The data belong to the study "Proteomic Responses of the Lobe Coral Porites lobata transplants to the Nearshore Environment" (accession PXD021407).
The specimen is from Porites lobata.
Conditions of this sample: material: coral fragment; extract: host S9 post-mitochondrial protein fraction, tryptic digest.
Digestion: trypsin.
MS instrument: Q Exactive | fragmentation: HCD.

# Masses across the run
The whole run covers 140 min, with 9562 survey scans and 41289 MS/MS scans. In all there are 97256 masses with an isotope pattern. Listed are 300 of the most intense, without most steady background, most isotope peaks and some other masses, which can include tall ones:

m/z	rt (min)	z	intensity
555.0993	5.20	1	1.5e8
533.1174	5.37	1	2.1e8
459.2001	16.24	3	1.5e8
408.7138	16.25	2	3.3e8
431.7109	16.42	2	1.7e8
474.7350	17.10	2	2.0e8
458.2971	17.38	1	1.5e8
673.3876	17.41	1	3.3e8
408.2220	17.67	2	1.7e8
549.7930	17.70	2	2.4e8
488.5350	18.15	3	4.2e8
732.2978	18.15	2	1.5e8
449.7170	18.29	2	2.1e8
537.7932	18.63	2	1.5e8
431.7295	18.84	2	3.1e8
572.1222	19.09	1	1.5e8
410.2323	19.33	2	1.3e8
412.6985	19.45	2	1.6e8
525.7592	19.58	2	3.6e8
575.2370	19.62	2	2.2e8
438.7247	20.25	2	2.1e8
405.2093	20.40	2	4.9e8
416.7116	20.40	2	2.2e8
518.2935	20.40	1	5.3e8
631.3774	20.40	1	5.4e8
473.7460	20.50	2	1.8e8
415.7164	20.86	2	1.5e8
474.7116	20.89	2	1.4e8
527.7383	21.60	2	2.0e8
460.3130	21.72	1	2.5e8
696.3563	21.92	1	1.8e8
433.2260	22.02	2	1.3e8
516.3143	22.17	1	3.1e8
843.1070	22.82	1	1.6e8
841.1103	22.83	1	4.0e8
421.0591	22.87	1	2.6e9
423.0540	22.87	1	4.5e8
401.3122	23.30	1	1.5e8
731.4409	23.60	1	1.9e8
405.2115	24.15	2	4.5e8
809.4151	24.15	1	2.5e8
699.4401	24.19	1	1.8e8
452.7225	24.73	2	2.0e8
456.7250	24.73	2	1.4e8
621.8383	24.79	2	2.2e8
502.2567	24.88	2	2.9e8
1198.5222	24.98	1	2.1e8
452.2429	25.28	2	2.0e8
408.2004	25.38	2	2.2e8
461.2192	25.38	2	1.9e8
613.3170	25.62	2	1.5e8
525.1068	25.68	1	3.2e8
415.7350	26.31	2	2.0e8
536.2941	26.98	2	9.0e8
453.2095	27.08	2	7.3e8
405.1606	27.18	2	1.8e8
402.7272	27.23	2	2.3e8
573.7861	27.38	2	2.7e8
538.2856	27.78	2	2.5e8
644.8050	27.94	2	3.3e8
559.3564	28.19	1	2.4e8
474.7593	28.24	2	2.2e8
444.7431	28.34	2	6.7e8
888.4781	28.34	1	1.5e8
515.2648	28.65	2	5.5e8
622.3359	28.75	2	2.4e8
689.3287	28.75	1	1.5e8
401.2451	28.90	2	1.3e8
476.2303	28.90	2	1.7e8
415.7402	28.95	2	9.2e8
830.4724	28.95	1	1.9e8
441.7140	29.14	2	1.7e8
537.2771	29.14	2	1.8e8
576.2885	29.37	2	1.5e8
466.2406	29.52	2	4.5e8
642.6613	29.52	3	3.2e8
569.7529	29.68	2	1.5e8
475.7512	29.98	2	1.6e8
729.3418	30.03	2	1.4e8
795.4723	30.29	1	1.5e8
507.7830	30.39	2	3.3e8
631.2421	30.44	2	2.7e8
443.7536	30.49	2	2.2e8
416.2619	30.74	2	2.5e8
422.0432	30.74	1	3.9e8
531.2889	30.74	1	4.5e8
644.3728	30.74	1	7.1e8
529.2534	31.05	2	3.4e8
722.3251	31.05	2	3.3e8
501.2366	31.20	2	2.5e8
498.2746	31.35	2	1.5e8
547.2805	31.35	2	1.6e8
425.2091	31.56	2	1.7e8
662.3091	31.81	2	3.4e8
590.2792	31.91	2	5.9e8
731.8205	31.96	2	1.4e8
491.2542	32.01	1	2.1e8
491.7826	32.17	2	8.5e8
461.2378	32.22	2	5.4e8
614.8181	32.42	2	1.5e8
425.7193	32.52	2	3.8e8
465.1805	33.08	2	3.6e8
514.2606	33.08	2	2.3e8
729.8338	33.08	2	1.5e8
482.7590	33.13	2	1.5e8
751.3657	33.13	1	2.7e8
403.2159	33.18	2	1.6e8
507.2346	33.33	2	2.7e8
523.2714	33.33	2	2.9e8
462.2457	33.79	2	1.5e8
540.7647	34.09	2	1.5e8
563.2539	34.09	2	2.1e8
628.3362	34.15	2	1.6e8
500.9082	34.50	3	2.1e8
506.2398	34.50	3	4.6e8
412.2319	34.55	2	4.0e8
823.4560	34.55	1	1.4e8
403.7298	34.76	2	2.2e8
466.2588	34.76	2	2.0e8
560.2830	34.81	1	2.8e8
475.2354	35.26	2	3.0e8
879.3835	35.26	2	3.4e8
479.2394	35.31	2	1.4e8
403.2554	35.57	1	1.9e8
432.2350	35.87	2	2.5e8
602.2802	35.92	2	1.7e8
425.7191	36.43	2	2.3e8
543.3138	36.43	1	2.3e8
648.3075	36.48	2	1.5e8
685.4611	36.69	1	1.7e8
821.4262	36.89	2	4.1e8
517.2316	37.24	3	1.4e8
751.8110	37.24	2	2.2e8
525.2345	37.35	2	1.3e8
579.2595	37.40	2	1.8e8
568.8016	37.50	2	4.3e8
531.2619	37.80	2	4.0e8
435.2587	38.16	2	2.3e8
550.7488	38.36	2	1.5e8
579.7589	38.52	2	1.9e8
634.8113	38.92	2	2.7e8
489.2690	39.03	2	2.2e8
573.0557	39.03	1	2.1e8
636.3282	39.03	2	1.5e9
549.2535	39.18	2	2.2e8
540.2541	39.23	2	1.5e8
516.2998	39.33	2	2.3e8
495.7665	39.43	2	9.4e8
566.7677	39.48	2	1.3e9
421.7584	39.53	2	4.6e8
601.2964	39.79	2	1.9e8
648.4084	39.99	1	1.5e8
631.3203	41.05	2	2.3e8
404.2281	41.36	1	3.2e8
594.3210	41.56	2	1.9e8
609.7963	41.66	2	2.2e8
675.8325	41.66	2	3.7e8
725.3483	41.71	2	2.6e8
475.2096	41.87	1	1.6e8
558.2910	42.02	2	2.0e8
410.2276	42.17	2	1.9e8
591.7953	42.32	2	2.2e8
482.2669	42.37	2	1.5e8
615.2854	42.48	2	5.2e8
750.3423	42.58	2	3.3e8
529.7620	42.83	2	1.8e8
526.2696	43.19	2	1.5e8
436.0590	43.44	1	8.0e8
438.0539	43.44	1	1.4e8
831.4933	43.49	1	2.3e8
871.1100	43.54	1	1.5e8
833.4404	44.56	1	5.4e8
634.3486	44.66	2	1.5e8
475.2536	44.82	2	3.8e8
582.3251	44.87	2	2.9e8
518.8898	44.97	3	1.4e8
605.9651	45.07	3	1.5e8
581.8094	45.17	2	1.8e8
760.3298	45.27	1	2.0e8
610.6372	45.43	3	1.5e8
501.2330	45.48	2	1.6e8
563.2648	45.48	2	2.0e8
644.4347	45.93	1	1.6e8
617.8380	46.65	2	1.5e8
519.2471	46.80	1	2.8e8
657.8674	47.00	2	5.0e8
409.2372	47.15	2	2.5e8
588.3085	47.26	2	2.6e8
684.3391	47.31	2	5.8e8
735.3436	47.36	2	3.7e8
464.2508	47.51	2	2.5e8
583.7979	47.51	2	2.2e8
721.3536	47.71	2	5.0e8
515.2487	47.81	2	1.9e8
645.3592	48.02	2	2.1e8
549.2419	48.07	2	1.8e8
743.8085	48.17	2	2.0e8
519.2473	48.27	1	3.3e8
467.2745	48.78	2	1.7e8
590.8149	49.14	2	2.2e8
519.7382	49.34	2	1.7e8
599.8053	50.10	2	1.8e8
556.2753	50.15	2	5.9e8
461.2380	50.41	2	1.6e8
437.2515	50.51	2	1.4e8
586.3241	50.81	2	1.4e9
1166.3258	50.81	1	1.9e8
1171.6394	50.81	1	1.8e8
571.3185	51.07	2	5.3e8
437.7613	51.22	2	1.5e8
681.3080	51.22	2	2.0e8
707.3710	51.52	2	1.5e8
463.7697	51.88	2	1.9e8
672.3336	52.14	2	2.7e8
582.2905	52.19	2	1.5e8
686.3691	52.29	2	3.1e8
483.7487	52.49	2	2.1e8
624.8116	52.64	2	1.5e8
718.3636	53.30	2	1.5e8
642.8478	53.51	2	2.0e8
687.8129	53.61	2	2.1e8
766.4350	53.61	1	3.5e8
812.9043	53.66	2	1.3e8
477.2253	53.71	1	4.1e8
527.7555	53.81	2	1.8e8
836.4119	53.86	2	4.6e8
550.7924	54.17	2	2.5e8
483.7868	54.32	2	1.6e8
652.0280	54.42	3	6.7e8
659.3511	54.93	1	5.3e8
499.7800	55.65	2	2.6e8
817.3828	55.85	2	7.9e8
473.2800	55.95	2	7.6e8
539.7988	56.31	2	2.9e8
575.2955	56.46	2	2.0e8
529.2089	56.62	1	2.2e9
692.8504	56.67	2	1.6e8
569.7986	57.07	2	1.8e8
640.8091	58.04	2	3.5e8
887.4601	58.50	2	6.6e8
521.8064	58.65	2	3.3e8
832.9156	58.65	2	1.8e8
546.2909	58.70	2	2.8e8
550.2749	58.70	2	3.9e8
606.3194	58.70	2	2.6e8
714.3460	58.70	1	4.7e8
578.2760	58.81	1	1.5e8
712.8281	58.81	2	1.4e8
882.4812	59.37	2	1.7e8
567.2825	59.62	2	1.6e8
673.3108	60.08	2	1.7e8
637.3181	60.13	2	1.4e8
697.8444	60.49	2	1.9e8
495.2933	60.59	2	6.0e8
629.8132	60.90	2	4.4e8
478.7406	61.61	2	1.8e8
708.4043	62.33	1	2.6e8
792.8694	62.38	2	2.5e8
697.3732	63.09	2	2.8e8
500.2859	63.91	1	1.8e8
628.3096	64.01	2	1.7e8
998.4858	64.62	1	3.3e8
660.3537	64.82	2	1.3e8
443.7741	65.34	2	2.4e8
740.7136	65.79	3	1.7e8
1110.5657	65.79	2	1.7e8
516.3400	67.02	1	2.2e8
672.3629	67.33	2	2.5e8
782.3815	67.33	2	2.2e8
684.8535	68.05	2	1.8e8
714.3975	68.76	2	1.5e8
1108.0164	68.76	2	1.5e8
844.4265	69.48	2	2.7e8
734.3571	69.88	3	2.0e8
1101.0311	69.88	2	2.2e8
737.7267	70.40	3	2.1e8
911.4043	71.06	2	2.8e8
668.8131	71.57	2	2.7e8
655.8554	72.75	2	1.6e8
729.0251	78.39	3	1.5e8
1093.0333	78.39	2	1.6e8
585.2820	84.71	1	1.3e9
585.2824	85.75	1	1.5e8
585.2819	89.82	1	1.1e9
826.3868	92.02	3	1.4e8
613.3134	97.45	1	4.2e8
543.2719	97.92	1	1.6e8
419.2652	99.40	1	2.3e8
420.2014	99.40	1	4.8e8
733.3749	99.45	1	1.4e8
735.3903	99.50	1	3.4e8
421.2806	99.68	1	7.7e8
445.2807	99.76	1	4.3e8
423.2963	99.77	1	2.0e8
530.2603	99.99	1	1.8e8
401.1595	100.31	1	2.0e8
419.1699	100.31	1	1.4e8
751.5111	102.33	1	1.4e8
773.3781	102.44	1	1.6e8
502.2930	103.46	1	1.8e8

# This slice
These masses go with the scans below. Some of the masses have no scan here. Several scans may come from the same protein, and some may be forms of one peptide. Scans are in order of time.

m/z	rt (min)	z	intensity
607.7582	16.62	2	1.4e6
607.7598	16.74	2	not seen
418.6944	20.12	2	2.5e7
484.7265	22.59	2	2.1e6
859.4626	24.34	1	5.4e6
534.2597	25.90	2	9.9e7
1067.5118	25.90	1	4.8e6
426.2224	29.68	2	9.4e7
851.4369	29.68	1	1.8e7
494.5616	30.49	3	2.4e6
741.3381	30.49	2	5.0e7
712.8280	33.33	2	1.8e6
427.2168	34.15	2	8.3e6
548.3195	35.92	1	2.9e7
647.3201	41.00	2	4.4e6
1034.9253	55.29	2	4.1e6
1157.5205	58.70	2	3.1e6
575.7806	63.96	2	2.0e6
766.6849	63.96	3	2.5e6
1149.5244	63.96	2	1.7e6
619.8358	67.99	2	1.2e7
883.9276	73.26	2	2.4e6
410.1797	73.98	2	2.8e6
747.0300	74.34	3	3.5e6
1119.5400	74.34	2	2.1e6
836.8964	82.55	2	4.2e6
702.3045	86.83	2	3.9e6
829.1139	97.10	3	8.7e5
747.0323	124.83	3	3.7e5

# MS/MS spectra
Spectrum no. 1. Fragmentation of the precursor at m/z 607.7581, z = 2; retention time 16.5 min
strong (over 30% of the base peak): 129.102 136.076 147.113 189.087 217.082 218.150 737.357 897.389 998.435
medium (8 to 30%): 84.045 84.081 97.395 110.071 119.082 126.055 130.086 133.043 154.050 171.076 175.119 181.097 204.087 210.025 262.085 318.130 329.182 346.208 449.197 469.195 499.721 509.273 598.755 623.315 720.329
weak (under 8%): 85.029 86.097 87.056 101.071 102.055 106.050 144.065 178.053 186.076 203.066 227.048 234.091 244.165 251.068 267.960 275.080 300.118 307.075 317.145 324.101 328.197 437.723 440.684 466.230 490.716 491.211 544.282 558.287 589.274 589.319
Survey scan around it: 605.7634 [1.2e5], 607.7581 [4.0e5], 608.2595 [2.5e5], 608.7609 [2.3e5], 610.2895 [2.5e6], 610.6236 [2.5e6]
Peak identities: imm(E-H2O) (84.045) | imm(K-NH3) (84.081) | imm(N) (87.056) | imm(Q) (101.071) | imm(E) (102.055) | y1-H2O (129.102) | y1-NH3 (130.086) | imm(C(cam)) (133.043) | imm(Y) (136.076) | y1 (147.113) | a2 (189.087) | b2 (217.082) | y2 (218.150) | internal-TC[Carbamidomethyl]-CO (234.091) | internal-TC[Carbamidomethyl] (262.085) | internal-C[Carbamidomethyl]N (275.080) | b3-H2O (300.118) | b3 (318.130) | y3-H2O (328.197) | y3-NH3 (329.182) | y3 (346.208) | y7-NH3 2+ (440.684) | y7 2+ (449.197) | y8-H2O 2+ (490.716) | y8-NH3 2+ (491.211) | y8 2+ (499.721) | y4 (509.273) | parent-H2O 2+ (598.755) | y5 (623.315) | y6-NH3 (720.329) | y6 (737.357) | y7 (897.389) | y8 (998.435)
Proposed peptide: SETC[Carbamidomethyl]NNYQAK
Certainty: 99%
From: cathepsin X (PLOB_00043203, A0ABN8PFX9)

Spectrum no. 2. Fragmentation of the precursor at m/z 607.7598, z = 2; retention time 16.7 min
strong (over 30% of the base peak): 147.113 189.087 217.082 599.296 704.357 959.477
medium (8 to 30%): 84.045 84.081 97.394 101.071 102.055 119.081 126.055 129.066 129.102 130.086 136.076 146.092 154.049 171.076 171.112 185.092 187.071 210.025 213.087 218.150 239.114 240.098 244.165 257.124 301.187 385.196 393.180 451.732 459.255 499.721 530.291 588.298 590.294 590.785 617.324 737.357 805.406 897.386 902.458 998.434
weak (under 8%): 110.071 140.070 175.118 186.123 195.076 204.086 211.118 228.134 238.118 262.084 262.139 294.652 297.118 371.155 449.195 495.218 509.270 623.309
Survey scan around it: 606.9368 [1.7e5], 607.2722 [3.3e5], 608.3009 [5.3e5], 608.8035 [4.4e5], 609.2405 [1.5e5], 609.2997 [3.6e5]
Same precursor as scan 1 and at about the same time. Shared peaks include scan 1's y2, y4, y5, y6, y7, y7 2+, y8 and y8 2+.
Peak identities: imm(E-H2O) (84.045) | imm(K-NH3) (84.081) | imm(Q) (101.071) | imm(E) (102.055) | y1-H2O (129.102) | y1-NH3 (130.086) | imm(Y) (136.076) | y1 (147.113) | a2 (189.087) | b2 (217.082) | y2 (218.150) | y7 2+ (449.195) | y8 2+ (499.721) | y4 (509.270) | y5 (623.309) | y6 (737.357) | y7 (897.386) | y8 (998.434)
Proposed peptide: SETC[Carbamidomethyl]NNYQAK
Certainty: 99%
From: cathepsin X (PLOB_00043203, A0ABN8PFX9)

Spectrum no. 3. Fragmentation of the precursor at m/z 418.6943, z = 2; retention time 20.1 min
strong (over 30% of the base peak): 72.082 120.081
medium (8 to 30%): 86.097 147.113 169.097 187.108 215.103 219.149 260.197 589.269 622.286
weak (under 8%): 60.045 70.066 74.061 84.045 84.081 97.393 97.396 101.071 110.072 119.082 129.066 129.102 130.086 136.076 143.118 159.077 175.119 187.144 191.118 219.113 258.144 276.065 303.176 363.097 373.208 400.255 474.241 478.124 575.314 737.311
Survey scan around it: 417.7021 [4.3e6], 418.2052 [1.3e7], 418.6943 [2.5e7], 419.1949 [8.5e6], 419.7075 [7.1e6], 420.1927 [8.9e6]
Peak identities: imm(S) (60.045) | imm(V) (72.082) | imm(K-NH3) (84.081) | imm(L/I) (86.097) | y1-H2O (129.102) | y1-NH3 (130.086) | y1 (147.113) | a2 (187.108) | b2 (215.103) | y2 (260.197) | internal-C[Carbamidomethyl]D (276.065) | internal-DSC[Carbamidomethyl] (363.097) | internal-DSC[Carbamidomethyl]D (478.124) | y5 (622.286) | y6 (737.311)
Proposed peptide: VDSC[Carbamidomethyl]DLK
Certainty: 65%
From: Uncharacterized protein (PLOB_00026032, A0ABN8NRF9), if the peptide is right

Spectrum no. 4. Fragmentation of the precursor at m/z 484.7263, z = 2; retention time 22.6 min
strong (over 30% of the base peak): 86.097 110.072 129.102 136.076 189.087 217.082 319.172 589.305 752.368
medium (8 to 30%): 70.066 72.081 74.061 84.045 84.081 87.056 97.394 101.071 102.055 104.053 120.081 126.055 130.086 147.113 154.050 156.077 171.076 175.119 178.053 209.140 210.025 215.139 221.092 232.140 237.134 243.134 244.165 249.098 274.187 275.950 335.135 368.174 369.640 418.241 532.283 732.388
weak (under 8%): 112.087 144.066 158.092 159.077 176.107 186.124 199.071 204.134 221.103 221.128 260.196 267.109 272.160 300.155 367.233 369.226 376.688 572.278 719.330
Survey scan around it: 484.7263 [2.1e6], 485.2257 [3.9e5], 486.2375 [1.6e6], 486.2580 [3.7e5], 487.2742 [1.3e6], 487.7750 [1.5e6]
Peak identities: imm(V) (72.081) | imm(E-H2O) (84.045) | imm(N) (87.056) | imm(E) (102.055) | imm(R-NH3) (112.087) | imm(Y) (136.076) | y1-NH3 (158.092) | y1 (175.119) | a2 (189.087) | b2-H2O (199.071) | b2 (217.082) | internal-YG (221.092) | y2 (232.140) | y3 (319.172) | internal-YGN (335.135) | y7-NH3 2+ (368.174) | y7 2+ (376.688) | y4 (418.241) | y5 (532.283) | y6-NH3 (572.278) | y6 (589.305) | y7 (752.368)
Proposed peptide: SEYGNVSGR
Certainty: 99%
From: cathepsin X (PLOB_00043203, A0ABN8PFX9)

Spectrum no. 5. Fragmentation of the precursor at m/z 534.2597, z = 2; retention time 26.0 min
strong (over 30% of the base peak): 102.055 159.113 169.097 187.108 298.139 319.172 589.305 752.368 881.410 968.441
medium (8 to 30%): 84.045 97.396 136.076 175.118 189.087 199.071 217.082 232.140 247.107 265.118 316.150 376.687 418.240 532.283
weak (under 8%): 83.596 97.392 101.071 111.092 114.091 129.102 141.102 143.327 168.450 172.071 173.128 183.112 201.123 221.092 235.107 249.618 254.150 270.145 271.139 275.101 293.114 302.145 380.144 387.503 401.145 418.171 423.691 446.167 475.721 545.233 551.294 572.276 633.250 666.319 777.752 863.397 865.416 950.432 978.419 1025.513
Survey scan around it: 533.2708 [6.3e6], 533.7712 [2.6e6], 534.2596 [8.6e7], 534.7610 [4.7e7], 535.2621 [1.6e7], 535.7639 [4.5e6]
Relative to scan 4, this peptide measures about 99.07 Da heavier. The peaks in common include that scan's y1, y2, y3, y4, y5, y6, y7 and y7 2+. Shifted by that mass: that scan's b2 to 316.150 (b3 here).
Peak identities: imm(E-H2O) (84.045) | imm(E) (102.055) | imm(Y) (136.076) | a2 (159.113) | b2-H2O (169.097) | internal-GN (172.071) | y1 (175.118) | b2 (187.108) | internal-SE-CO (189.087) | internal-SE-H2O (199.071) | internal-SE (217.082) | internal-YG (221.092) | y2 (232.140) | internal-EY-CO (265.118) | internal-GNV (271.139) | internal-EY-H2O (275.101) | internal-EY (293.114) | b3-H2O (298.139) | y3-NH3 (302.145) | b3 (316.150) | y3 (319.172) | y7 2+ (376.687) | internal-SEY (380.144) | y4 (418.240) | y9-H2O 2+ (475.721) | y5 (532.283) | y6-NH3 (572.276) | y6 (589.305) | b6-NH3 (633.250) | y7 (752.368) | y8-H2O (863.397) | y8 (881.410) | y9-H2O (950.432) | y9 (968.441)
Proposed peptide: VSEYGNVSGR
Certainty: 99%
From: cathepsin X (PLOB_00043203, A0ABN8PFX9)

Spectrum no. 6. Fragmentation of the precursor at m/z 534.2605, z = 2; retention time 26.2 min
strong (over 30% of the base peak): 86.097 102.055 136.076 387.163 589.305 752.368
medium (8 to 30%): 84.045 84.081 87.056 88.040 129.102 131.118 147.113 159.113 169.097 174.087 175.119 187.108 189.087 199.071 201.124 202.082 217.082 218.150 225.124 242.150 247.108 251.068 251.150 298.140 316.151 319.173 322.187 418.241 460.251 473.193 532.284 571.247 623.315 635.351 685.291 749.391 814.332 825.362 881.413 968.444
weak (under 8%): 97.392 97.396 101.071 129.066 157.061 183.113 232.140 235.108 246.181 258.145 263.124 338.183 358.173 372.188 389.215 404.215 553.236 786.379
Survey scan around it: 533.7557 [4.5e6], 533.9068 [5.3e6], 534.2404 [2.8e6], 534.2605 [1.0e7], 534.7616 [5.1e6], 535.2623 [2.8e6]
Same precursor as scan 5 and at about the same time. The peaks in common include that scan's y2, y3, y4, y5, y6, y7, y8 and y9.
Peak identities: imm(E-H2O) (84.045) | imm(N) (87.056) | imm(E) (102.055) | imm(Y) (136.076) | a2 (159.113) | b2-H2O (169.097) | y1 (175.119) | b2 (187.108) | y2 (232.140) | b3-H2O (298.140) | b3 (316.151) | y3 (319.173) | internal-GNVS (358.173) | y4 (418.241) | y5 (532.284) | y6 (589.305) | y7 (752.368) | y8 (881.413) | y9 (968.444)
Proposed peptide: VSEYGNVSGR
Certainty: 99%
From: cathepsin X (PLOB_00043203, A0ABN8PFX9)

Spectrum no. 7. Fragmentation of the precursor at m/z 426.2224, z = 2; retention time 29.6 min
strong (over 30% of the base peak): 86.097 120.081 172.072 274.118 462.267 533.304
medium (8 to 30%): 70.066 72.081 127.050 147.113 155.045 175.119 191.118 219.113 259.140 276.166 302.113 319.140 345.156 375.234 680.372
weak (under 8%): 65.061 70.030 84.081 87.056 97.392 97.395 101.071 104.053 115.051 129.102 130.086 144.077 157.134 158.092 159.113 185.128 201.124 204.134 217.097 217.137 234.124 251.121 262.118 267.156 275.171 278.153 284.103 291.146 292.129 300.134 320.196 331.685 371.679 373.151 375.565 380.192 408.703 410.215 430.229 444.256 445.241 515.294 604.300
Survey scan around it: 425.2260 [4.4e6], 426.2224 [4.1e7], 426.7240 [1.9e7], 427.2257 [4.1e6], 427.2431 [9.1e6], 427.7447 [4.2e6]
Peak identities: imm(V) (72.081) | imm(N) (87.056) | imm(F) (120.081) | a2 (144.077) | b2-NH3 (155.045) | y1-NH3 (158.092) | b2 (172.072) | y1 (175.119) | internal-FA-CO (191.118) | internal-VT (201.124) | internal-FA (219.113) | internal-NF-CO (234.124) | y2-NH3 (259.140) | internal-NF (262.118) | y5 2+ (267.156) | y2 (276.166) | a3 (291.146) | b3-NH3 (302.113) | b3 (319.140) | y6-H2O 2+ (331.685) | b4-NH3 (373.151) | y3 (375.234) | y4-H2O (444.256) | y4-NH3 (445.241) | y4 (462.267) | y5-H2O (515.294) | y5 (533.304) | y6 (680.372)
Proposed peptide: GNFASVTR
Certainty: 95%
From: cathepsin X (PLOB_00043203, A0ABN8PFX9)

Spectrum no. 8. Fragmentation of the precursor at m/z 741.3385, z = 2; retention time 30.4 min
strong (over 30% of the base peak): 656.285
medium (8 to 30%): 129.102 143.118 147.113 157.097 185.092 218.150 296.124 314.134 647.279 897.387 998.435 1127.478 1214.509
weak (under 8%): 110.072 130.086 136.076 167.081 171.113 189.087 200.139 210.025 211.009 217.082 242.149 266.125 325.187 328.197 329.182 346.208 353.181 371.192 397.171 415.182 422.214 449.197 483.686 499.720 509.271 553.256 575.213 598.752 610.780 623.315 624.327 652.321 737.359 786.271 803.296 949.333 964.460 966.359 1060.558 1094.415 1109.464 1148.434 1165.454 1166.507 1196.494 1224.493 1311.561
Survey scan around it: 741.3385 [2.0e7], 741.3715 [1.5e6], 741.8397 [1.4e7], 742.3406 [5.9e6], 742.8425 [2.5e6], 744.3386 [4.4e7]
Relative to scan 2, this peptide measures about 267.16 Da heavier. The peaks in common include that scan's y2, y4, y5, y6, y7, y7 2+, y8 and y8 2+.
Peak identities: y1-H2O (129.102) | y1-NH3 (130.086) | imm(Y) (136.076) | a2 (143.118) | y1 (147.113) | internal-PS-CO (157.097) | internal-PS-H2O (167.081) | b2 (171.113) | internal-PS (185.092) | internal-SE-CO (189.087) | y2-H2O (200.139) | internal-SE (217.082) | y2 (218.150) | internal-PSE-H2O (296.124) | internal-PSE (314.134) | y3-H2O (328.197) | y3-NH3 (329.182) | y3 (346.208) | internal-PSET (415.182) | y7 2+ (449.197) | y8 2+ (499.720) | y4 (509.271) | internal-PSETC[Carbamidomethyl] (575.213) | y10-H2O 2+ (598.752) | y5 (623.315) | y11-H2O 2+ (647.279) | y11 2+ (656.285) | y6 (737.359) | y7 (897.387) | y8 (998.435) | y9-H2O (1109.464) | y9 (1127.478) | y10-H2O (1196.494) | y10 (1214.509) | y11 (1311.561)
Proposed peptide: GIPSETC[Carbamidomethyl]NNYQAK
Certainty: 99%
From: cathepsin X (PLOB_00043203, A0ABN8PFX9)

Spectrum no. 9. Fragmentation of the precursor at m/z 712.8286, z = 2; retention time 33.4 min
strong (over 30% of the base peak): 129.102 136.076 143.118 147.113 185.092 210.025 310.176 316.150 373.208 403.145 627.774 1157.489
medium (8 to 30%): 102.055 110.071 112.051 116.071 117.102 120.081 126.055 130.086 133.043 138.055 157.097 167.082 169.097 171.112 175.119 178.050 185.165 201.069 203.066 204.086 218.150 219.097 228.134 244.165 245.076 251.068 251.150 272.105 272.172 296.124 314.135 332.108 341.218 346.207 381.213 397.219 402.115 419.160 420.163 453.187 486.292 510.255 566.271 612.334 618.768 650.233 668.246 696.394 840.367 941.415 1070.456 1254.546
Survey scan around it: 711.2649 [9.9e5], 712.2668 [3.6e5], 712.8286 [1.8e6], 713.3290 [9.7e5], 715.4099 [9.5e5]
Relative to scan 8, the neutral mass is about 57.02 Da lighter. Recurring here: scan 8's b2, y1, y2 and y3. Moved by the same mass: scan 8's y7 to 840.367, y8 to 941.415, y9 to 1070.456, y10 to 1157.489, y11 to 1254.546.
Peak identities: imm(E) (102.055) | y1-H2O (129.102) | y1-NH3 (130.086) | imm(Y) (136.076) | a2 (143.118) | y1 (147.113) | b2 (171.112) | y2 (218.150) | internal-PSE-H2O (296.124) | internal-PSE (314.135) | y3 (346.207) | y11-H2O 2+ (618.768) | y11 2+ (627.774) | y7 (840.367) | y8 (941.415) | y9 (1070.456) | y10 (1157.489) | y11 (1254.546)
Proposed peptide: GIPSETCNNYQAK
Certainty: 99%
From: cathepsin X (PLOB_00043203, A0ABN8PFX9)

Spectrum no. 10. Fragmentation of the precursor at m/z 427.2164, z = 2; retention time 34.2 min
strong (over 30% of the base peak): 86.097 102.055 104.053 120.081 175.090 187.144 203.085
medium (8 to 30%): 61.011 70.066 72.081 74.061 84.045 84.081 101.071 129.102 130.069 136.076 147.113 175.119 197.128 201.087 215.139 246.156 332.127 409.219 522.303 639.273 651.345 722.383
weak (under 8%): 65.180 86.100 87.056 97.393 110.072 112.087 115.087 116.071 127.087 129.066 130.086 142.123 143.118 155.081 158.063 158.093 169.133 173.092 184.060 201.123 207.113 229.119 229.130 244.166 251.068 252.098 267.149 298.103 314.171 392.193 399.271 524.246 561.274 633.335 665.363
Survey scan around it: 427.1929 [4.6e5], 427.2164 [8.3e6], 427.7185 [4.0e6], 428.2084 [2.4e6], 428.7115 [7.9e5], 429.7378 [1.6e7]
Peak identities: imm(E-H2O) (84.045) | imm(L/I) (86.097) | imm(E) (102.055) | imm(M) (104.053) | imm(R-NH3) (112.087) | imm(Y) (136.076) | y1-NH3 (158.093) | internal-AE-CO (173.092) | a2 (175.090) | y1 (175.119) | internal-AE (201.087) | b2 (203.085) | y2-NH3 (229.130) | y2 (246.156) | internal-AEI (314.171) | b3 (332.127) | y3-NH3 (392.193) | y3 (409.219) | y4 (522.303) | y5-H2O (633.335) | y5 (651.345) | y6 (722.383)
Proposed peptide: MAEIYAR
Certainty: 99%
From: cathepsin X (PLOB_00043203, A0ABN8PFX9)

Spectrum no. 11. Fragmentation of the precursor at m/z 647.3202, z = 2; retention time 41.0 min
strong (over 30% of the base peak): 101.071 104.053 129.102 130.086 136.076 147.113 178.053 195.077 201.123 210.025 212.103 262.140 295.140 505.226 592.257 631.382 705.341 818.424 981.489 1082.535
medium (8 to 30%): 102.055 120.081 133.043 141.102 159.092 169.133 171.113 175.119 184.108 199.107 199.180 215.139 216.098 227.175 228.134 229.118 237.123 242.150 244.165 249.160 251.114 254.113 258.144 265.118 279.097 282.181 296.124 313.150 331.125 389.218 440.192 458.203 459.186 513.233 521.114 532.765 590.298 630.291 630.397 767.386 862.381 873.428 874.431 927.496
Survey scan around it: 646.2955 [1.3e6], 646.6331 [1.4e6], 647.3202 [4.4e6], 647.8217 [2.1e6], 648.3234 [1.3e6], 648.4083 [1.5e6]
Peak identities: imm(E) (102.055) | y1-H2O (129.102) | y1-NH3 (130.086) | imm(Y) (136.076) | y1 (147.113) | internal-PT-CO (171.113) | a2 (184.108) | b2-NH3 (195.077) | internal-PT (199.107) | internal-II-CO (199.180) | internal-IS (201.123) | b2 (212.103) | internal-II (227.175) | internal-TY-CO (237.123) | internal-ISG (258.144) | y2 (262.140) | internal-TY (265.118) | b3-H2O (295.140) | b3-NH3 (296.124) | b3 (313.150) | internal-SGGE (331.125) | b4-H2O (458.203) | b4-NH3 (459.186) | y5 (505.226) | y10-H2O 2+ (532.765) | y11 2+ (590.298) | y6 (592.257) | y7 (705.341) | y8 (818.424) | y9 (981.489) | y10 (1082.535)
Proposed peptide: NPTYIISGGEDK
Certainty: 99%
From: Serine-threonine kinase receptor-associated protein (PLOB_00002935, A0ABN8N529)

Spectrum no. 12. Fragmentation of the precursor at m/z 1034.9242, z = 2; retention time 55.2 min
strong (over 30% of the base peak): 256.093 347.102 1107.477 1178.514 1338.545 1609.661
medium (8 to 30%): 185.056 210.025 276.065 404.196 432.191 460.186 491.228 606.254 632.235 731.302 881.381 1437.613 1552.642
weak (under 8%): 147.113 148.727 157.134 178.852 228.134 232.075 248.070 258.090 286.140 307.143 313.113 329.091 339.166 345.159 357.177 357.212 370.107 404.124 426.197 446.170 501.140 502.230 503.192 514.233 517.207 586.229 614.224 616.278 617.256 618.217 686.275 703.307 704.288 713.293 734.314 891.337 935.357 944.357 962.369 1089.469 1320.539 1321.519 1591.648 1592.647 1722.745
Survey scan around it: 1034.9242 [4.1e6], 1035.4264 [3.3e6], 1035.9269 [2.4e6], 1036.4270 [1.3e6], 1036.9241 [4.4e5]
Peak identities: y1 (147.113) | internal-C[Carbamidomethyl]A (232.075) | a2 (248.070) | internal-PC[Carbamidomethyl] (258.090) | b2 (276.065) | internal-IGD (286.140) | y2 (307.143) | b3-H2O (329.091) | internal-C[Carbamidomethyl]AI (345.159) | b3 (347.102) | internal-AIGD (357.177) | y3 (404.196) | a4 (432.191) | internal-DVC[Carbamidomethyl]A (446.170) | b4 (460.186) | y4 (491.228) | internal-PEFQ (502.230) | b5 (517.207) | y5 (606.254) | b6-H2O (614.224) | internal-PEFQD (617.256) | b6 (632.235) | a7 (703.307) | internal-PEFQDS (704.288) | b7-H2O (713.293) | b7 (731.302) | y6 (734.314) | y7 (881.381) | b8 (891.337) | b9-H2O (944.357) | b9 (962.369) | y9-H2O (1089.469) | y9 (1107.477) | y10 (1178.514) | y11-H2O (1320.539) | y11-NH3 (1321.519) | y11 (1338.545) | y12 (1437.613) | y13 (1552.642) | y14-H2O (1591.648) | y14-NH3 (1592.647) | y14 (1609.661) | y15 (1722.745)
Proposed peptide: DC[Carbamidomethyl]AIGDVC[Carbamidomethyl]APEFQDSPC[Carbamidomethyl]K
Certainty: 99%
From: Uncharacterized protein (PLOB_00026032, A0ABN8NRF9)

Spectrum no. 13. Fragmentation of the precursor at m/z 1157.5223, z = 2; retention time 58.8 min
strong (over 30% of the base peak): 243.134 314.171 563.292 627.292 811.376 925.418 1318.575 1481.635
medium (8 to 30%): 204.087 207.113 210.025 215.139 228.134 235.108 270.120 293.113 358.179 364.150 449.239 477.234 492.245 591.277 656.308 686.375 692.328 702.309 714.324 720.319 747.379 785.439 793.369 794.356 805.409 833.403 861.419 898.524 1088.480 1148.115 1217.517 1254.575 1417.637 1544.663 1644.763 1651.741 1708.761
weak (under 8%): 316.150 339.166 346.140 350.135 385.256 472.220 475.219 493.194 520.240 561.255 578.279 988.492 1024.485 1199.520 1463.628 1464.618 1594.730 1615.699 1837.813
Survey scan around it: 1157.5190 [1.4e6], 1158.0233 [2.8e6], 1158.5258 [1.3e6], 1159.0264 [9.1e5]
Peak identities: internal-AY-CO (207.113) | a2 (215.139) | internal-IN (228.134) | internal-AY (235.108) | b2 (243.134) | y2 (270.120) | internal-YE (293.113) | b3 (314.171) | internal-EAY-H2O (346.140) | internal-YEG (350.135) | internal-PM[Oxidation]I (358.179) | internal-EAY (364.150) | a4 (449.239) | internal-PM[Oxidation]IN (472.220) | b4 (477.234) | internal-EAYE (493.194) | y5-CH4SO (563.292) | y5 (627.292) | internal-PSPM[Oxidation]IN (656.308) | a7 (692.328) | b7-H2O (702.309) | y6 (714.324) | b7 (720.319) | y7-CH4SO (747.379) | y7-H2O (793.369) | y7-NH3 (794.356) | a8 (805.409) | y7 (811.376) | b8 (833.403) | y8-CH4SO (861.419) | y8 (925.418) | y9-CH4SO (1024.485) | y9 (1088.480) | y10-H2O (1199.520) | y10 (1217.517) | y11-CH4SO (1254.575) | y11 (1318.575) | y12-CH4SO (1417.637) | y12-H2O (1463.628) | y12-NH3 (1464.618) | y12 (1481.635) | y13 (1594.730) | y15-CH4SO (1644.763) | y14 (1651.741) | y15 (1708.761) | y16 (1837.813)
Proposed peptide: LEAYEGGIYTEYNPSPM[Oxidation]INH
Certainty: 70%
Other contenders: LEAYEGGIYTEYNPSP[Oxidation]MINH (prob. 25%)
The site of the modification is ambiguous.
From: cathepsin X (PLOB_00043203, A0ABN8PFX9)

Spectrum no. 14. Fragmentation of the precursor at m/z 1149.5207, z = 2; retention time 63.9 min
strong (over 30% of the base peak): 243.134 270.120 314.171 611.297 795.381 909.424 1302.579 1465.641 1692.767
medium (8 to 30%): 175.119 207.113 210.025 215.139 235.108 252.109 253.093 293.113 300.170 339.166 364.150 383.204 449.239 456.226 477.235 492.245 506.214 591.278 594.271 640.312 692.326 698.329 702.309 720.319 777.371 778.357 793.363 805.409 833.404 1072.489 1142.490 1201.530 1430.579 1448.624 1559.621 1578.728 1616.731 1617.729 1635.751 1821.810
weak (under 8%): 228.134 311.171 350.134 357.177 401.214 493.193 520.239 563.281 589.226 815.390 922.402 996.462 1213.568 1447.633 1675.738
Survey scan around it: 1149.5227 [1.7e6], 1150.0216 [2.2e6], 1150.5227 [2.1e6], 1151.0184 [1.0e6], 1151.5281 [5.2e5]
Peak identities: internal-AY-CO (207.113) | a2 (215.139) | internal-IN (228.134) | internal-AY (235.108) | b2 (243.134) | y2-H2O (252.109) | y2-NH3 (253.093) | y2 (270.120) | internal-YE (293.113) | b3 (314.171) | internal-YEG (350.134) | internal-EGGI (357.177) | internal-EAY (364.150) | y3 (383.204) | a4 (449.239) | internal-PMIN (456.226) | b4 (477.235) | internal-EAYE (493.193) | y5-NH3 (594.271) | y5 (611.297) | internal-PSPMIN (640.312) | a7 (692.326) | y6 (698.329) | b7-H2O (702.309) | b7 (720.319) | y7-H2O (777.371) | y7-NH3 (778.357) | y7 (795.381) | a8 (805.409) | b8-H2O (815.390) | b8 (833.404) | y8 (909.424) | b9 (996.462) | y9 (1072.489) | y10 (1201.530) | y11 (1302.579) | y12-H2O (1447.633) | y12-NH3 (1448.624) | y12 (1465.641) | y13 (1578.728) | y14-H2O (1617.729) | y14 (1635.751) | y15-NH3 (1675.738) | y15 (1692.767) | y16 (1821.810)
Proposed peptide: LEAYEGGIYTEYNPSPMINH
Certainty: 99%
From: cathepsin X (PLOB_00043203, A0ABN8PFX9)

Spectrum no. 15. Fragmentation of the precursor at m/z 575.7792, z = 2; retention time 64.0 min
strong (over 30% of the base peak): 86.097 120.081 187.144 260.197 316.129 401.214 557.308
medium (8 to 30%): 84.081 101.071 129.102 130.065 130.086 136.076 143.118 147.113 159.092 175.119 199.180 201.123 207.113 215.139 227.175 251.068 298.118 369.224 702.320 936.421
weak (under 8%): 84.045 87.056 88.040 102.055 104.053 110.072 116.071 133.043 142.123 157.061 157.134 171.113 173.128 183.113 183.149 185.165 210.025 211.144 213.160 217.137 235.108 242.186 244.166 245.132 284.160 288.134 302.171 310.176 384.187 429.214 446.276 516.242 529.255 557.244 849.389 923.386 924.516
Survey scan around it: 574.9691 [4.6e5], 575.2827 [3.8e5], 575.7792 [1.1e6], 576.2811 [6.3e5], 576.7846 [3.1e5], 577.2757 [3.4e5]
Peak identities: imm(E-H2O) (84.045) | imm(L/I) (86.097) | imm(D) (88.040) | imm(E) (102.055) | imm(F) (120.081) | imm(W) (159.092) | internal-IS-CO (173.128) | y1 (175.119) | internal-IS-H2O (183.113) | a2 (187.144) | internal-IS (201.123) | internal-SF-CO (207.113) | b2 (215.139) | internal-SF (235.108) | b3-H2O (284.160) | b3 (302.171) | y3-NH3 (384.187) | y3 (401.214) | y4 (516.242) | y5 (702.320) | y6 (849.389) | y7 (936.421)
Proposed peptide: TISFWDPER
Certainty: 95%
From: Serine-threonine kinase receptor-associated protein (PLOB_00002935, A0ABN8N529)

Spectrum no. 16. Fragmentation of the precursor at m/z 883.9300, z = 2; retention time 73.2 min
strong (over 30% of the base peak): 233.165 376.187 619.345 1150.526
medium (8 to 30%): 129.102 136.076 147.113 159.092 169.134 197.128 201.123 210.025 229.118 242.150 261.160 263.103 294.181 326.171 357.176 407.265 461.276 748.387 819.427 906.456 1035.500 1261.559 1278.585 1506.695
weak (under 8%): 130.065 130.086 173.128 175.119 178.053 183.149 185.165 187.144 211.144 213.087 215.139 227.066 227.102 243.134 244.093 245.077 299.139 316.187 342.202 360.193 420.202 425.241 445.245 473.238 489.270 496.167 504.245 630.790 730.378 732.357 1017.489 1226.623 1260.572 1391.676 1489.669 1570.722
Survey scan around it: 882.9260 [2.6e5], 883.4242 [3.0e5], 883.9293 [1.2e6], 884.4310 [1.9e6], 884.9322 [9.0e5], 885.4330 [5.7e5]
Peak identities: y1-H2O (129.102) | y1-NH3 (130.086) | y1 (147.113) | internal-DL-CO (201.123) | internal-PD (213.087) | internal-DE-H2O (227.066) | internal-EP (227.102) | internal-DL (229.118) | a2 (233.165) | internal-LQ (242.150) | internal-QD (244.093) | internal-DE (245.077) | b2 (261.160) | internal-FD (263.103) | y2 (294.181) | internal-PDL (326.171) | internal-DLQ (357.176) | b3 (376.187) | y3 (407.265) | a4 (461.276) | internal-PDLF (473.238) | b4 (489.270) | internal-FDLQ (504.245) | y5 (619.345) | y11-H2O 2+ (630.790) | y6-H2O (730.378) | b6 (732.357) | y6 (748.387) | y7 (819.427) | y8 (906.456) | y9-H2O (1017.489) | y9 (1035.500) | y10 (1150.526) | y11-H2O (1260.572) | y11-NH3 (1261.559) | y11 (1278.585) | y12 (1391.676) | y13-NH3 (1489.669) | y13 (1506.695)
Proposed peptide: IFDLQDESAEPDLFK
Certainty: 99%
From: Serine-threonine kinase receptor-associated protein (PLOB_00002935, A0ABN8N529)

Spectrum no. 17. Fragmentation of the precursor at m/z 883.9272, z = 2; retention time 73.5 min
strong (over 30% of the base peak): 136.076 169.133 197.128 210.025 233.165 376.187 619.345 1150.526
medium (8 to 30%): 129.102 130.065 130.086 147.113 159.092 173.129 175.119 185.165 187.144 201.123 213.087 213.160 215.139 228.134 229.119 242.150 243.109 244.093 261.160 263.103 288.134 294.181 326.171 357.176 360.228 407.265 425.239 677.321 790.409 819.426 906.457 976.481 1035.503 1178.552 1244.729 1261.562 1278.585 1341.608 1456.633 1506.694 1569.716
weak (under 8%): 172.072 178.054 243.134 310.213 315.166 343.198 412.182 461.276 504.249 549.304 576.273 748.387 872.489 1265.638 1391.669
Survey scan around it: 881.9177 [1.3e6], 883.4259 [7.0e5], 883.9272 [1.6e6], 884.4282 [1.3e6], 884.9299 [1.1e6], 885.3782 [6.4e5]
The same precursor as scan 16 and at about the same time. Recurring here: that scan's y6, y7, y8, y9, y10, y11, y12 and y13.
Peak identities: y1-H2O (129.102) | y1-NH3 (130.086) | y1 (147.113) | internal-DL-CO (201.123) | internal-PD (213.087) | internal-DL (229.119) | a2 (233.165) | internal-LQ (242.150) | internal-QD (244.093) | b2 (261.160) | internal-FD (263.103) | y2 (294.181) | internal-PDL (326.171) | internal-DLQ (357.176) | b3 (376.187) | y3 (407.265) | y5 (619.345) | y6 (748.387) | y7 (819.426) | y8 (906.457) | y9 (1035.503) | y10 (1150.526) | y11-NH3 (1261.562) | y11 (1278.585) | y12 (1391.669) | y13 (1506.694)
Proposed peptide: IFDLQDESAEPDLFK
Certainty: 99%
From: Serine-threonine kinase receptor-associated protein (PLOB_00002935, A0ABN8N529)

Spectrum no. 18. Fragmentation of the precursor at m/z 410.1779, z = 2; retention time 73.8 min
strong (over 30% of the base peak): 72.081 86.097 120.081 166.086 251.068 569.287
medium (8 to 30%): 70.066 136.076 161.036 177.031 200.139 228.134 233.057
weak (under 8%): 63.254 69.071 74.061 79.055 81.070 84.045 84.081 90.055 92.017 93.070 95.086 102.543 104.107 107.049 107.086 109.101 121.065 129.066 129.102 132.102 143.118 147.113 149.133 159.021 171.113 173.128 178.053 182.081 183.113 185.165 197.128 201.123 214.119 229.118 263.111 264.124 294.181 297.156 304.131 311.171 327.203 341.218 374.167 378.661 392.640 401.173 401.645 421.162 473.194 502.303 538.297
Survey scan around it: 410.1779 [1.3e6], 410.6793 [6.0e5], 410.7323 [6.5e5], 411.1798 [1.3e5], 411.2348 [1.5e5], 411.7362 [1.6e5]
Peak identities: nothing assigned
Proposed peptide: no confident match

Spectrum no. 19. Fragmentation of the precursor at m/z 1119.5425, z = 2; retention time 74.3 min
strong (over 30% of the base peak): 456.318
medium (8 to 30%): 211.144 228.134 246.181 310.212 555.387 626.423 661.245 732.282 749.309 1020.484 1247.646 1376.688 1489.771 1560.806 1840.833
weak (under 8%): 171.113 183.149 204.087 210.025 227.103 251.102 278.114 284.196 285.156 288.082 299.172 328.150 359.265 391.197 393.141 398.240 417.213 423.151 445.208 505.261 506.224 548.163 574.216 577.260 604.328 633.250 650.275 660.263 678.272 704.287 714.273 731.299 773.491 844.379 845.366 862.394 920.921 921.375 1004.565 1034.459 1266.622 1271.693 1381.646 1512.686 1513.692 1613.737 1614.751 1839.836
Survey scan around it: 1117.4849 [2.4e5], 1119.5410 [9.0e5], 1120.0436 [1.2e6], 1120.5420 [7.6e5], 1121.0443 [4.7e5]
Peak identities: internal-AV (171.113) | internal-PI-CO (183.149) | internal-PI (211.144) | internal-NL (228.134) | y2 (246.181) | internal-YN (278.114) | b3 (288.082) | internal-NLA (299.172) | internal-VPI (310.212) | y3 (359.265) | internal-YNL (391.197) | internal-DYN (393.141) | y4 (456.318) | internal-DYNL (506.224) | b5-NH3 (548.163) | y5 (555.387) | y6 (626.423) | a6 (650.275) | b6-H2O (660.263) | b6-NH3 (661.245) | b6 (678.272) | b7-H2O (731.299) | b7-NH3 (732.282) | b7 (749.309) | y7 (773.491) | b8-H2O (844.379) | b8-NH3 (845.366) | b8 (862.394) | y9 (1004.565) | y11 (1247.646) | y12 (1376.688) | y13 (1489.771) | y14 (1560.806)
Proposed peptide: GDDYNLAIEQDC[Carbamidomethyl]AFAVPIVK
Certainty: 99%
From: cathepsin X (PLOB_00043203, A0ABN8PFX9)

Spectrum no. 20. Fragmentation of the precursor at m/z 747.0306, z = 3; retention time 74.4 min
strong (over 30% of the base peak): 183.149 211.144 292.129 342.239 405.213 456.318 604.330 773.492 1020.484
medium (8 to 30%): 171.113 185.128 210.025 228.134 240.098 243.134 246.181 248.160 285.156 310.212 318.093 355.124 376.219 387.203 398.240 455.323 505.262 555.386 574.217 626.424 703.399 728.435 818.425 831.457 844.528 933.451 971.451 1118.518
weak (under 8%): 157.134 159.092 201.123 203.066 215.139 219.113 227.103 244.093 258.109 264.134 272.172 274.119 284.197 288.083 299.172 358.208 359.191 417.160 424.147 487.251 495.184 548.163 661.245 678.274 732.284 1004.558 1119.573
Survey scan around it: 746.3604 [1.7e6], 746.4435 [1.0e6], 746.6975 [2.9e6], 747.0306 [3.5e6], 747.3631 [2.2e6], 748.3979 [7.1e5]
Peak identities: y2 (246.181) | b3 (288.083) | internal-NLA (299.172) | internal-VPI (310.212) | y3-NH3 (342.239) | y4 (456.318) | b5-NH3 (548.163) | y5 (555.386) | y6 (626.424) | b6-NH3 (661.245) | b6 (678.274) | b7-NH3 (732.284) | y7 (773.492) | y8 (844.528) | y9 (1004.558)
Proposed peptide: GDDYNLAIEQDC[Carbamidomethyl]AFAVPIVK via the M+1 peak
Certainty: 99%
From: cathepsin X (PLOB_00043203, A0ABN8PFX9)

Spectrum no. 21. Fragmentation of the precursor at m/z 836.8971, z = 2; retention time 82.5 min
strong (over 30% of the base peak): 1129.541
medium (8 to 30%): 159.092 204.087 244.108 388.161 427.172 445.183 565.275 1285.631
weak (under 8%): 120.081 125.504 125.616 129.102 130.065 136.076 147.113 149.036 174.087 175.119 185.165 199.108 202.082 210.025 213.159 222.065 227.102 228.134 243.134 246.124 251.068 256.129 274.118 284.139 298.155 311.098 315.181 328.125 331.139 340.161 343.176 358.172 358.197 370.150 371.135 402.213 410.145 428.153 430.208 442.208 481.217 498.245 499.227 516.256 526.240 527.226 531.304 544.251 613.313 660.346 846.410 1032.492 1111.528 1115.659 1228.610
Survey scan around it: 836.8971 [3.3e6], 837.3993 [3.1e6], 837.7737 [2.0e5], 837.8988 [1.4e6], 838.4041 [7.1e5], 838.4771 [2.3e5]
Peak identities: imm(W) (159.092) | a2 (174.087) | y1 (175.119) | b2 (202.082) | internal-WG (244.108) | internal-SW-CO (246.124) | internal-SW (274.118) | internal-PW (284.139) | internal-SWG (331.139) | internal-WGV (343.176) | b3-H2O (370.150) | b3-NH3 (371.135) | b3 (388.161) | b4-H2O (427.172) | b4-NH3 (428.153) | internal-SWGV (430.208) | b4 (445.183) | a5 (516.256) | b5-H2O (526.240) | b5-NH3 (527.226) | y4 (531.304) | b5 (544.251) | y9 2+ (565.275) | y5 (660.346) | y7 (846.410) | y8 (1032.492) | y9-H2O (1111.528) | y9 (1129.541) | y10 (1228.610) | y11 (1285.631)
Proposed peptide: NSWGVPWGEEGWLR
Certainty: 99%
From: cathepsin X (PLOB_00043203, A0ABN8PFX9)

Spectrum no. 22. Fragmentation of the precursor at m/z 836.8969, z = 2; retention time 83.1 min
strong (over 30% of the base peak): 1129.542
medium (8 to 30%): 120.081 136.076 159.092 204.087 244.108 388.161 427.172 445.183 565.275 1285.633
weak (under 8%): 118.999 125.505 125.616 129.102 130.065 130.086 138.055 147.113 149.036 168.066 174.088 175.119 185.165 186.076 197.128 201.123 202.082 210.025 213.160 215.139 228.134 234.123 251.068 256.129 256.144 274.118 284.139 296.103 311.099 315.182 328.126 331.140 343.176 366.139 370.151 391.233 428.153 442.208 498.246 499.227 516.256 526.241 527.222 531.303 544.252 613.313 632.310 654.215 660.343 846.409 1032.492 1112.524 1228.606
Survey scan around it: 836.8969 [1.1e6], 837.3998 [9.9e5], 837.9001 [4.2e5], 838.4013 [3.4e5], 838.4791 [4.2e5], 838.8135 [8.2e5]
Same precursor as scan 21. Recurring here: that scan's y4, y5, y7, y8, y9, y9 2+, y10 and y11.
Peak identities: imm(W) (159.092) | a2 (174.088) | y1 (175.119) | internal-VP (197.128) | b2 (202.082) | internal-WG (244.108) | internal-PW-CO (256.144) | internal-SW (274.118) | internal-PW (284.139) | internal-SWG (331.140) | internal-WGV (343.176) | b3-H2O (370.151) | b3 (388.161) | b4-H2O (427.172) | b4-NH3 (428.153) | b4 (445.183) | a5 (516.256) | b5-H2O (526.241) | b5-NH3 (527.222) | y4 (531.303) | b5 (544.252) | y9 2+ (565.275) | y5 (660.343) | y7 (846.409) | y8 (1032.492) | y9-NH3 (1112.524) | y9 (1129.542) | y10 (1228.606) | y11 (1285.633)
Proposed peptide: NSWGVPWGEEGWLR
Certainty: 99%
From: cathepsin X (PLOB_00043203, A0ABN8PFX9)

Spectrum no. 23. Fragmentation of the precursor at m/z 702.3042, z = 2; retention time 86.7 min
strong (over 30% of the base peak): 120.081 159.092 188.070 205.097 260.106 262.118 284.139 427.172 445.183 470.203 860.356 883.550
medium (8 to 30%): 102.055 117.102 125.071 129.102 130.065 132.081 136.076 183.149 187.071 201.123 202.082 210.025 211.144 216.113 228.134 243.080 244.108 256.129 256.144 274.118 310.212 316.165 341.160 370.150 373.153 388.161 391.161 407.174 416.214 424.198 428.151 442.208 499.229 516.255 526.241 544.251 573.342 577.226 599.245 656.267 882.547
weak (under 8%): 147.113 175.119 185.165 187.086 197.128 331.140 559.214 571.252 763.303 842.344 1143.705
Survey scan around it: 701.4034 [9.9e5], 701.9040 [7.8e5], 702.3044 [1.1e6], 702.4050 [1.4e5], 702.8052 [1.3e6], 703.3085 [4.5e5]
Against scan 22, this peptide measures about 269.19 Da lighter. Shared peaks include that scan's b2, b3, b4 and b5. Moved by the same mass: scan 22's y4 to 262.118 (y2 here), y5 to 391.161 (y3 here), y7 to 577.226 (y5 here), y8 to 763.303 (y6 here), y9 to 860.356 (y7 here).
Peak identities: imm(E) (102.055) | imm(W) (159.092) | y1-H2O (187.086) | b2 (202.082) | y1 (205.097) | y2-H2O (244.108) | y2 (262.118) | internal-SWG (331.140) | internal-PWG (341.160) | b3-H2O (370.150) | y3-H2O (373.153) | b3 (388.161) | y3 (391.161) | b4-H2O (427.172) | b4 (445.183) | internal-PWGE (470.203) | a5 (516.255) | b5-H2O (526.241) | b5 (544.251) | y5-H2O (559.214) | y5 (577.226) | internal-PWGEE (599.245) | internal-PWGEEG (656.267) | y6 (763.303) | y7-H2O (842.344) | y7 (860.356)
Proposed peptide: NSWGVPWGEEGW
Certainty: 99%
From: cathepsin X (PLOB_00043203, A0ABN8PFX9)

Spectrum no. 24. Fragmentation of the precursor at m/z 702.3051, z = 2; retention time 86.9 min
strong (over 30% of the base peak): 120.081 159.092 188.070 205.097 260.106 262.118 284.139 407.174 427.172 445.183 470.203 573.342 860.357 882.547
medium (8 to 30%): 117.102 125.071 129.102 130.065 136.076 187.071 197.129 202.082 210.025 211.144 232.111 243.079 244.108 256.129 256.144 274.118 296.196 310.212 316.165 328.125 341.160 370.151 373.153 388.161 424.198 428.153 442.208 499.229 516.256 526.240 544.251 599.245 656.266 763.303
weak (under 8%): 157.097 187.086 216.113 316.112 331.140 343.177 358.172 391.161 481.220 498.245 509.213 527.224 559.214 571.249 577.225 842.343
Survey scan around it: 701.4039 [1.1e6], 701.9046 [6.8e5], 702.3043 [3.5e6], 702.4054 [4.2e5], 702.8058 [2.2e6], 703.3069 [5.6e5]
The same precursor as scan 23 and at about the same time. The peaks in common include that scan's b4, b5, y1, y2, y3, y5, y6 and y7.
Peak identities: imm(W) (159.092) | y1-H2O (187.086) | b2 (202.082) | y1 (205.097) | y2-H2O (244.108) | y2 (262.118) | internal-GEE (316.112) | internal-SWG (331.140) | internal-PWG (341.160) | internal-WGV (343.177) | b3-H2O (370.151) | y3-H2O (373.153) | b3 (388.161) | y3 (391.161) | b4-H2O (427.172) | b4-NH3 (428.153) | b4 (445.183) | internal-PWGE (470.203) | a5 (516.256) | b5-H2O (526.240) | b5-NH3 (527.224) | b5 (544.251) | y5-H2O (559.214) | y5 (577.225) | internal-PWGEE (599.245) | internal-PWGEEG (656.266) | y6 (763.303) | y7-H2O (842.343) | y7 (860.357)
Proposed peptide: NSWGVPWGEEGW
Certainty: 99%
From: cathepsin X (PLOB_00043203, A0ABN8PFX9)

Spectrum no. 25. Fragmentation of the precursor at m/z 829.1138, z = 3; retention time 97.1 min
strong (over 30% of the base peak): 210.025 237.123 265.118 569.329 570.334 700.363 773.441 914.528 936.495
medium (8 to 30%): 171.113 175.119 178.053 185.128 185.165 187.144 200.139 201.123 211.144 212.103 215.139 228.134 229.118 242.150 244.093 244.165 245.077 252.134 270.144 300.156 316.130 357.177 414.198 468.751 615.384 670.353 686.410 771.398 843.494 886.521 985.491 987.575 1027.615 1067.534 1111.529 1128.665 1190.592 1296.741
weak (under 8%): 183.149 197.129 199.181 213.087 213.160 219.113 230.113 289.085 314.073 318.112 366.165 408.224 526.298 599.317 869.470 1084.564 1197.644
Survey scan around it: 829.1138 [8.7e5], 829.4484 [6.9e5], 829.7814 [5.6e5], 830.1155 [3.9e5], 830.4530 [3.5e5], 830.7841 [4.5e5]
Peak identities: nothing assigned
Proposed peptide: no peptide assigned

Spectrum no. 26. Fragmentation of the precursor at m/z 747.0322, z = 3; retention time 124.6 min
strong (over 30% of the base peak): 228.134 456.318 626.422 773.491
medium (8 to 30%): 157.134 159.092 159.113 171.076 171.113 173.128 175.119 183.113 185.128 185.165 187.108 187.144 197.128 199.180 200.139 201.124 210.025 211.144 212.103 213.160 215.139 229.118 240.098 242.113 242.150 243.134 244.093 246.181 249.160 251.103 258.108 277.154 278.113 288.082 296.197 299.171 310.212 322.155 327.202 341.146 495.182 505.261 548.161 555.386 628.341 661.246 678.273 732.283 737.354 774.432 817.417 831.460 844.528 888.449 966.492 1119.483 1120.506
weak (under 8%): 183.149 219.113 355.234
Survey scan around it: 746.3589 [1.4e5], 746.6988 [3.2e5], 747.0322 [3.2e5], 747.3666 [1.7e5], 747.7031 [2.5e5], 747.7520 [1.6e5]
Peak identities: y2 (246.181) | b3 (288.082) | internal-NLA (299.171) | internal-VPI (310.212) | y4 (456.318) | b5-NH3 (548.161) | y5 (555.386) | y6 (626.422) | b6-NH3 (661.246) | b6 (678.273) | b7-NH3 (732.283) | y7 (773.491) | y8 (844.528)
Proposed peptide: GDDYNLAIEQDC[Carbamidomethyl]AFAVPIVK via the M+1 peak
Certainty: 90%
From: cathepsin X (PLOB_00043203, A0ABN8PFX9)

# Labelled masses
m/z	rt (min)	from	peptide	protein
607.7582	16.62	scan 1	SETC[Carbamidomethyl]NNYQAK	cathepsin X (A0ABN8PFX9)
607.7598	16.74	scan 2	SETC[Carbamidomethyl]NNYQAK	cathepsin X (A0ABN8PFX9)
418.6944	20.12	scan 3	VDSC[Carbamidomethyl]DLK (uncertain)	Uncharacterized protein (A0ABN8NRF9), if the peptide is right
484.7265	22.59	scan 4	SEYGNVSGR	cathepsin X (A0ABN8PFX9)
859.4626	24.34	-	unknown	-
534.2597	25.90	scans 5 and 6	VSEYGNVSGR	cathepsin X (A0ABN8PFX9)
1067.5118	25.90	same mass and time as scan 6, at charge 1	VSEYGNVSGR	cathepsin X (A0ABN8PFX9)
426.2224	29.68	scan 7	GNFASVTR	cathepsin X (A0ABN8PFX9)
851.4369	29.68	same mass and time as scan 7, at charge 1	GNFASVTR	cathepsin X (A0ABN8PFX9)
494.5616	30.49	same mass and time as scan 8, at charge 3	GIPSETC[Carbamidomethyl]NNYQAK	cathepsin X (A0ABN8PFX9)
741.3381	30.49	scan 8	GIPSETC[Carbamidomethyl]NNYQAK	cathepsin X (A0ABN8PFX9)
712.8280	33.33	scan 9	GIPSETCNNYQAK	cathepsin X (A0ABN8PFX9)
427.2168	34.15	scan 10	MAEIYAR	cathepsin X (A0ABN8PFX9)
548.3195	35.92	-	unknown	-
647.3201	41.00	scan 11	NPTYIISGGEDK	Serine-threonine kinase receptor-associated protein (A0ABN8N529)
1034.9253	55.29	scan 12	DC[Carbamidomethyl]AIGDVC[Carbamidomethyl]APEFQDSPC[Carbamidomethyl]K	Uncharacterized protein (A0ABN8NRF9)
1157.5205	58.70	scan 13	LEAYEGGIYTEYNPSPM[Oxidation]INH (site uncertain)	cathepsin X (A0ABN8PFX9)
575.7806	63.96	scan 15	TISFWDPER	Serine-threonine kinase receptor-associated protein (A0ABN8N529)
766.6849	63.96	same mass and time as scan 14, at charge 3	LEAYEGGIYTEYNPSPMINH	cathepsin X (A0ABN8PFX9)
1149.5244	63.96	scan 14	LEAYEGGIYTEYNPSPMINH	cathepsin X (A0ABN8PFX9)
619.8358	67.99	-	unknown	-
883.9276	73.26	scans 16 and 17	IFDLQDESAEPDLFK	Serine-threonine kinase receptor-associated protein (A0ABN8N529)
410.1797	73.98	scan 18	unknown	-
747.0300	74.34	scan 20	GDDYNLAIEQDC[Carbamidomethyl]AFAVPIVK via the M+1 peak	cathepsin X (A0ABN8PFX9)
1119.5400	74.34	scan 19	GDDYNLAIEQDC[Carbamidomethyl]AFAVPIVK	cathepsin X (A0ABN8PFX9)
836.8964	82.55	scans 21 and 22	NSWGVPWGEEGWLR	cathepsin X (A0ABN8PFX9)
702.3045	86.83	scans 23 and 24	NSWGVPWGEEGW	cathepsin X (A0ABN8PFX9)
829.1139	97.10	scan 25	unknown	-
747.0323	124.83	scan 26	GDDYNLAIEQDC[Carbamidomethyl]AFAVPIVK via the M+1 peak	cathepsin X (A0ABN8PFX9)

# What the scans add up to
- Scans 1, 2, 4, 5, 6, 7, 8, 9, 10, 13, 14, 19, 20, 21, 22, 23, 24 and 26: 10 peptides of cathepsin X (PLOB_00043203, A0ABN8PFX9). These scans cover residues 73-80, 147-159, 189-198, 202-208, 221-240, 260-273 and 284-303 of its 305 residues.
- Scans 11, 15, 16 and 17: 3 peptides of Serine-threonine kinase receptor-associated protein (PLOB_00002935, A0ABN8N529). These scans cover residues 125-139, 153-164 and 205-213 of its 317 residues.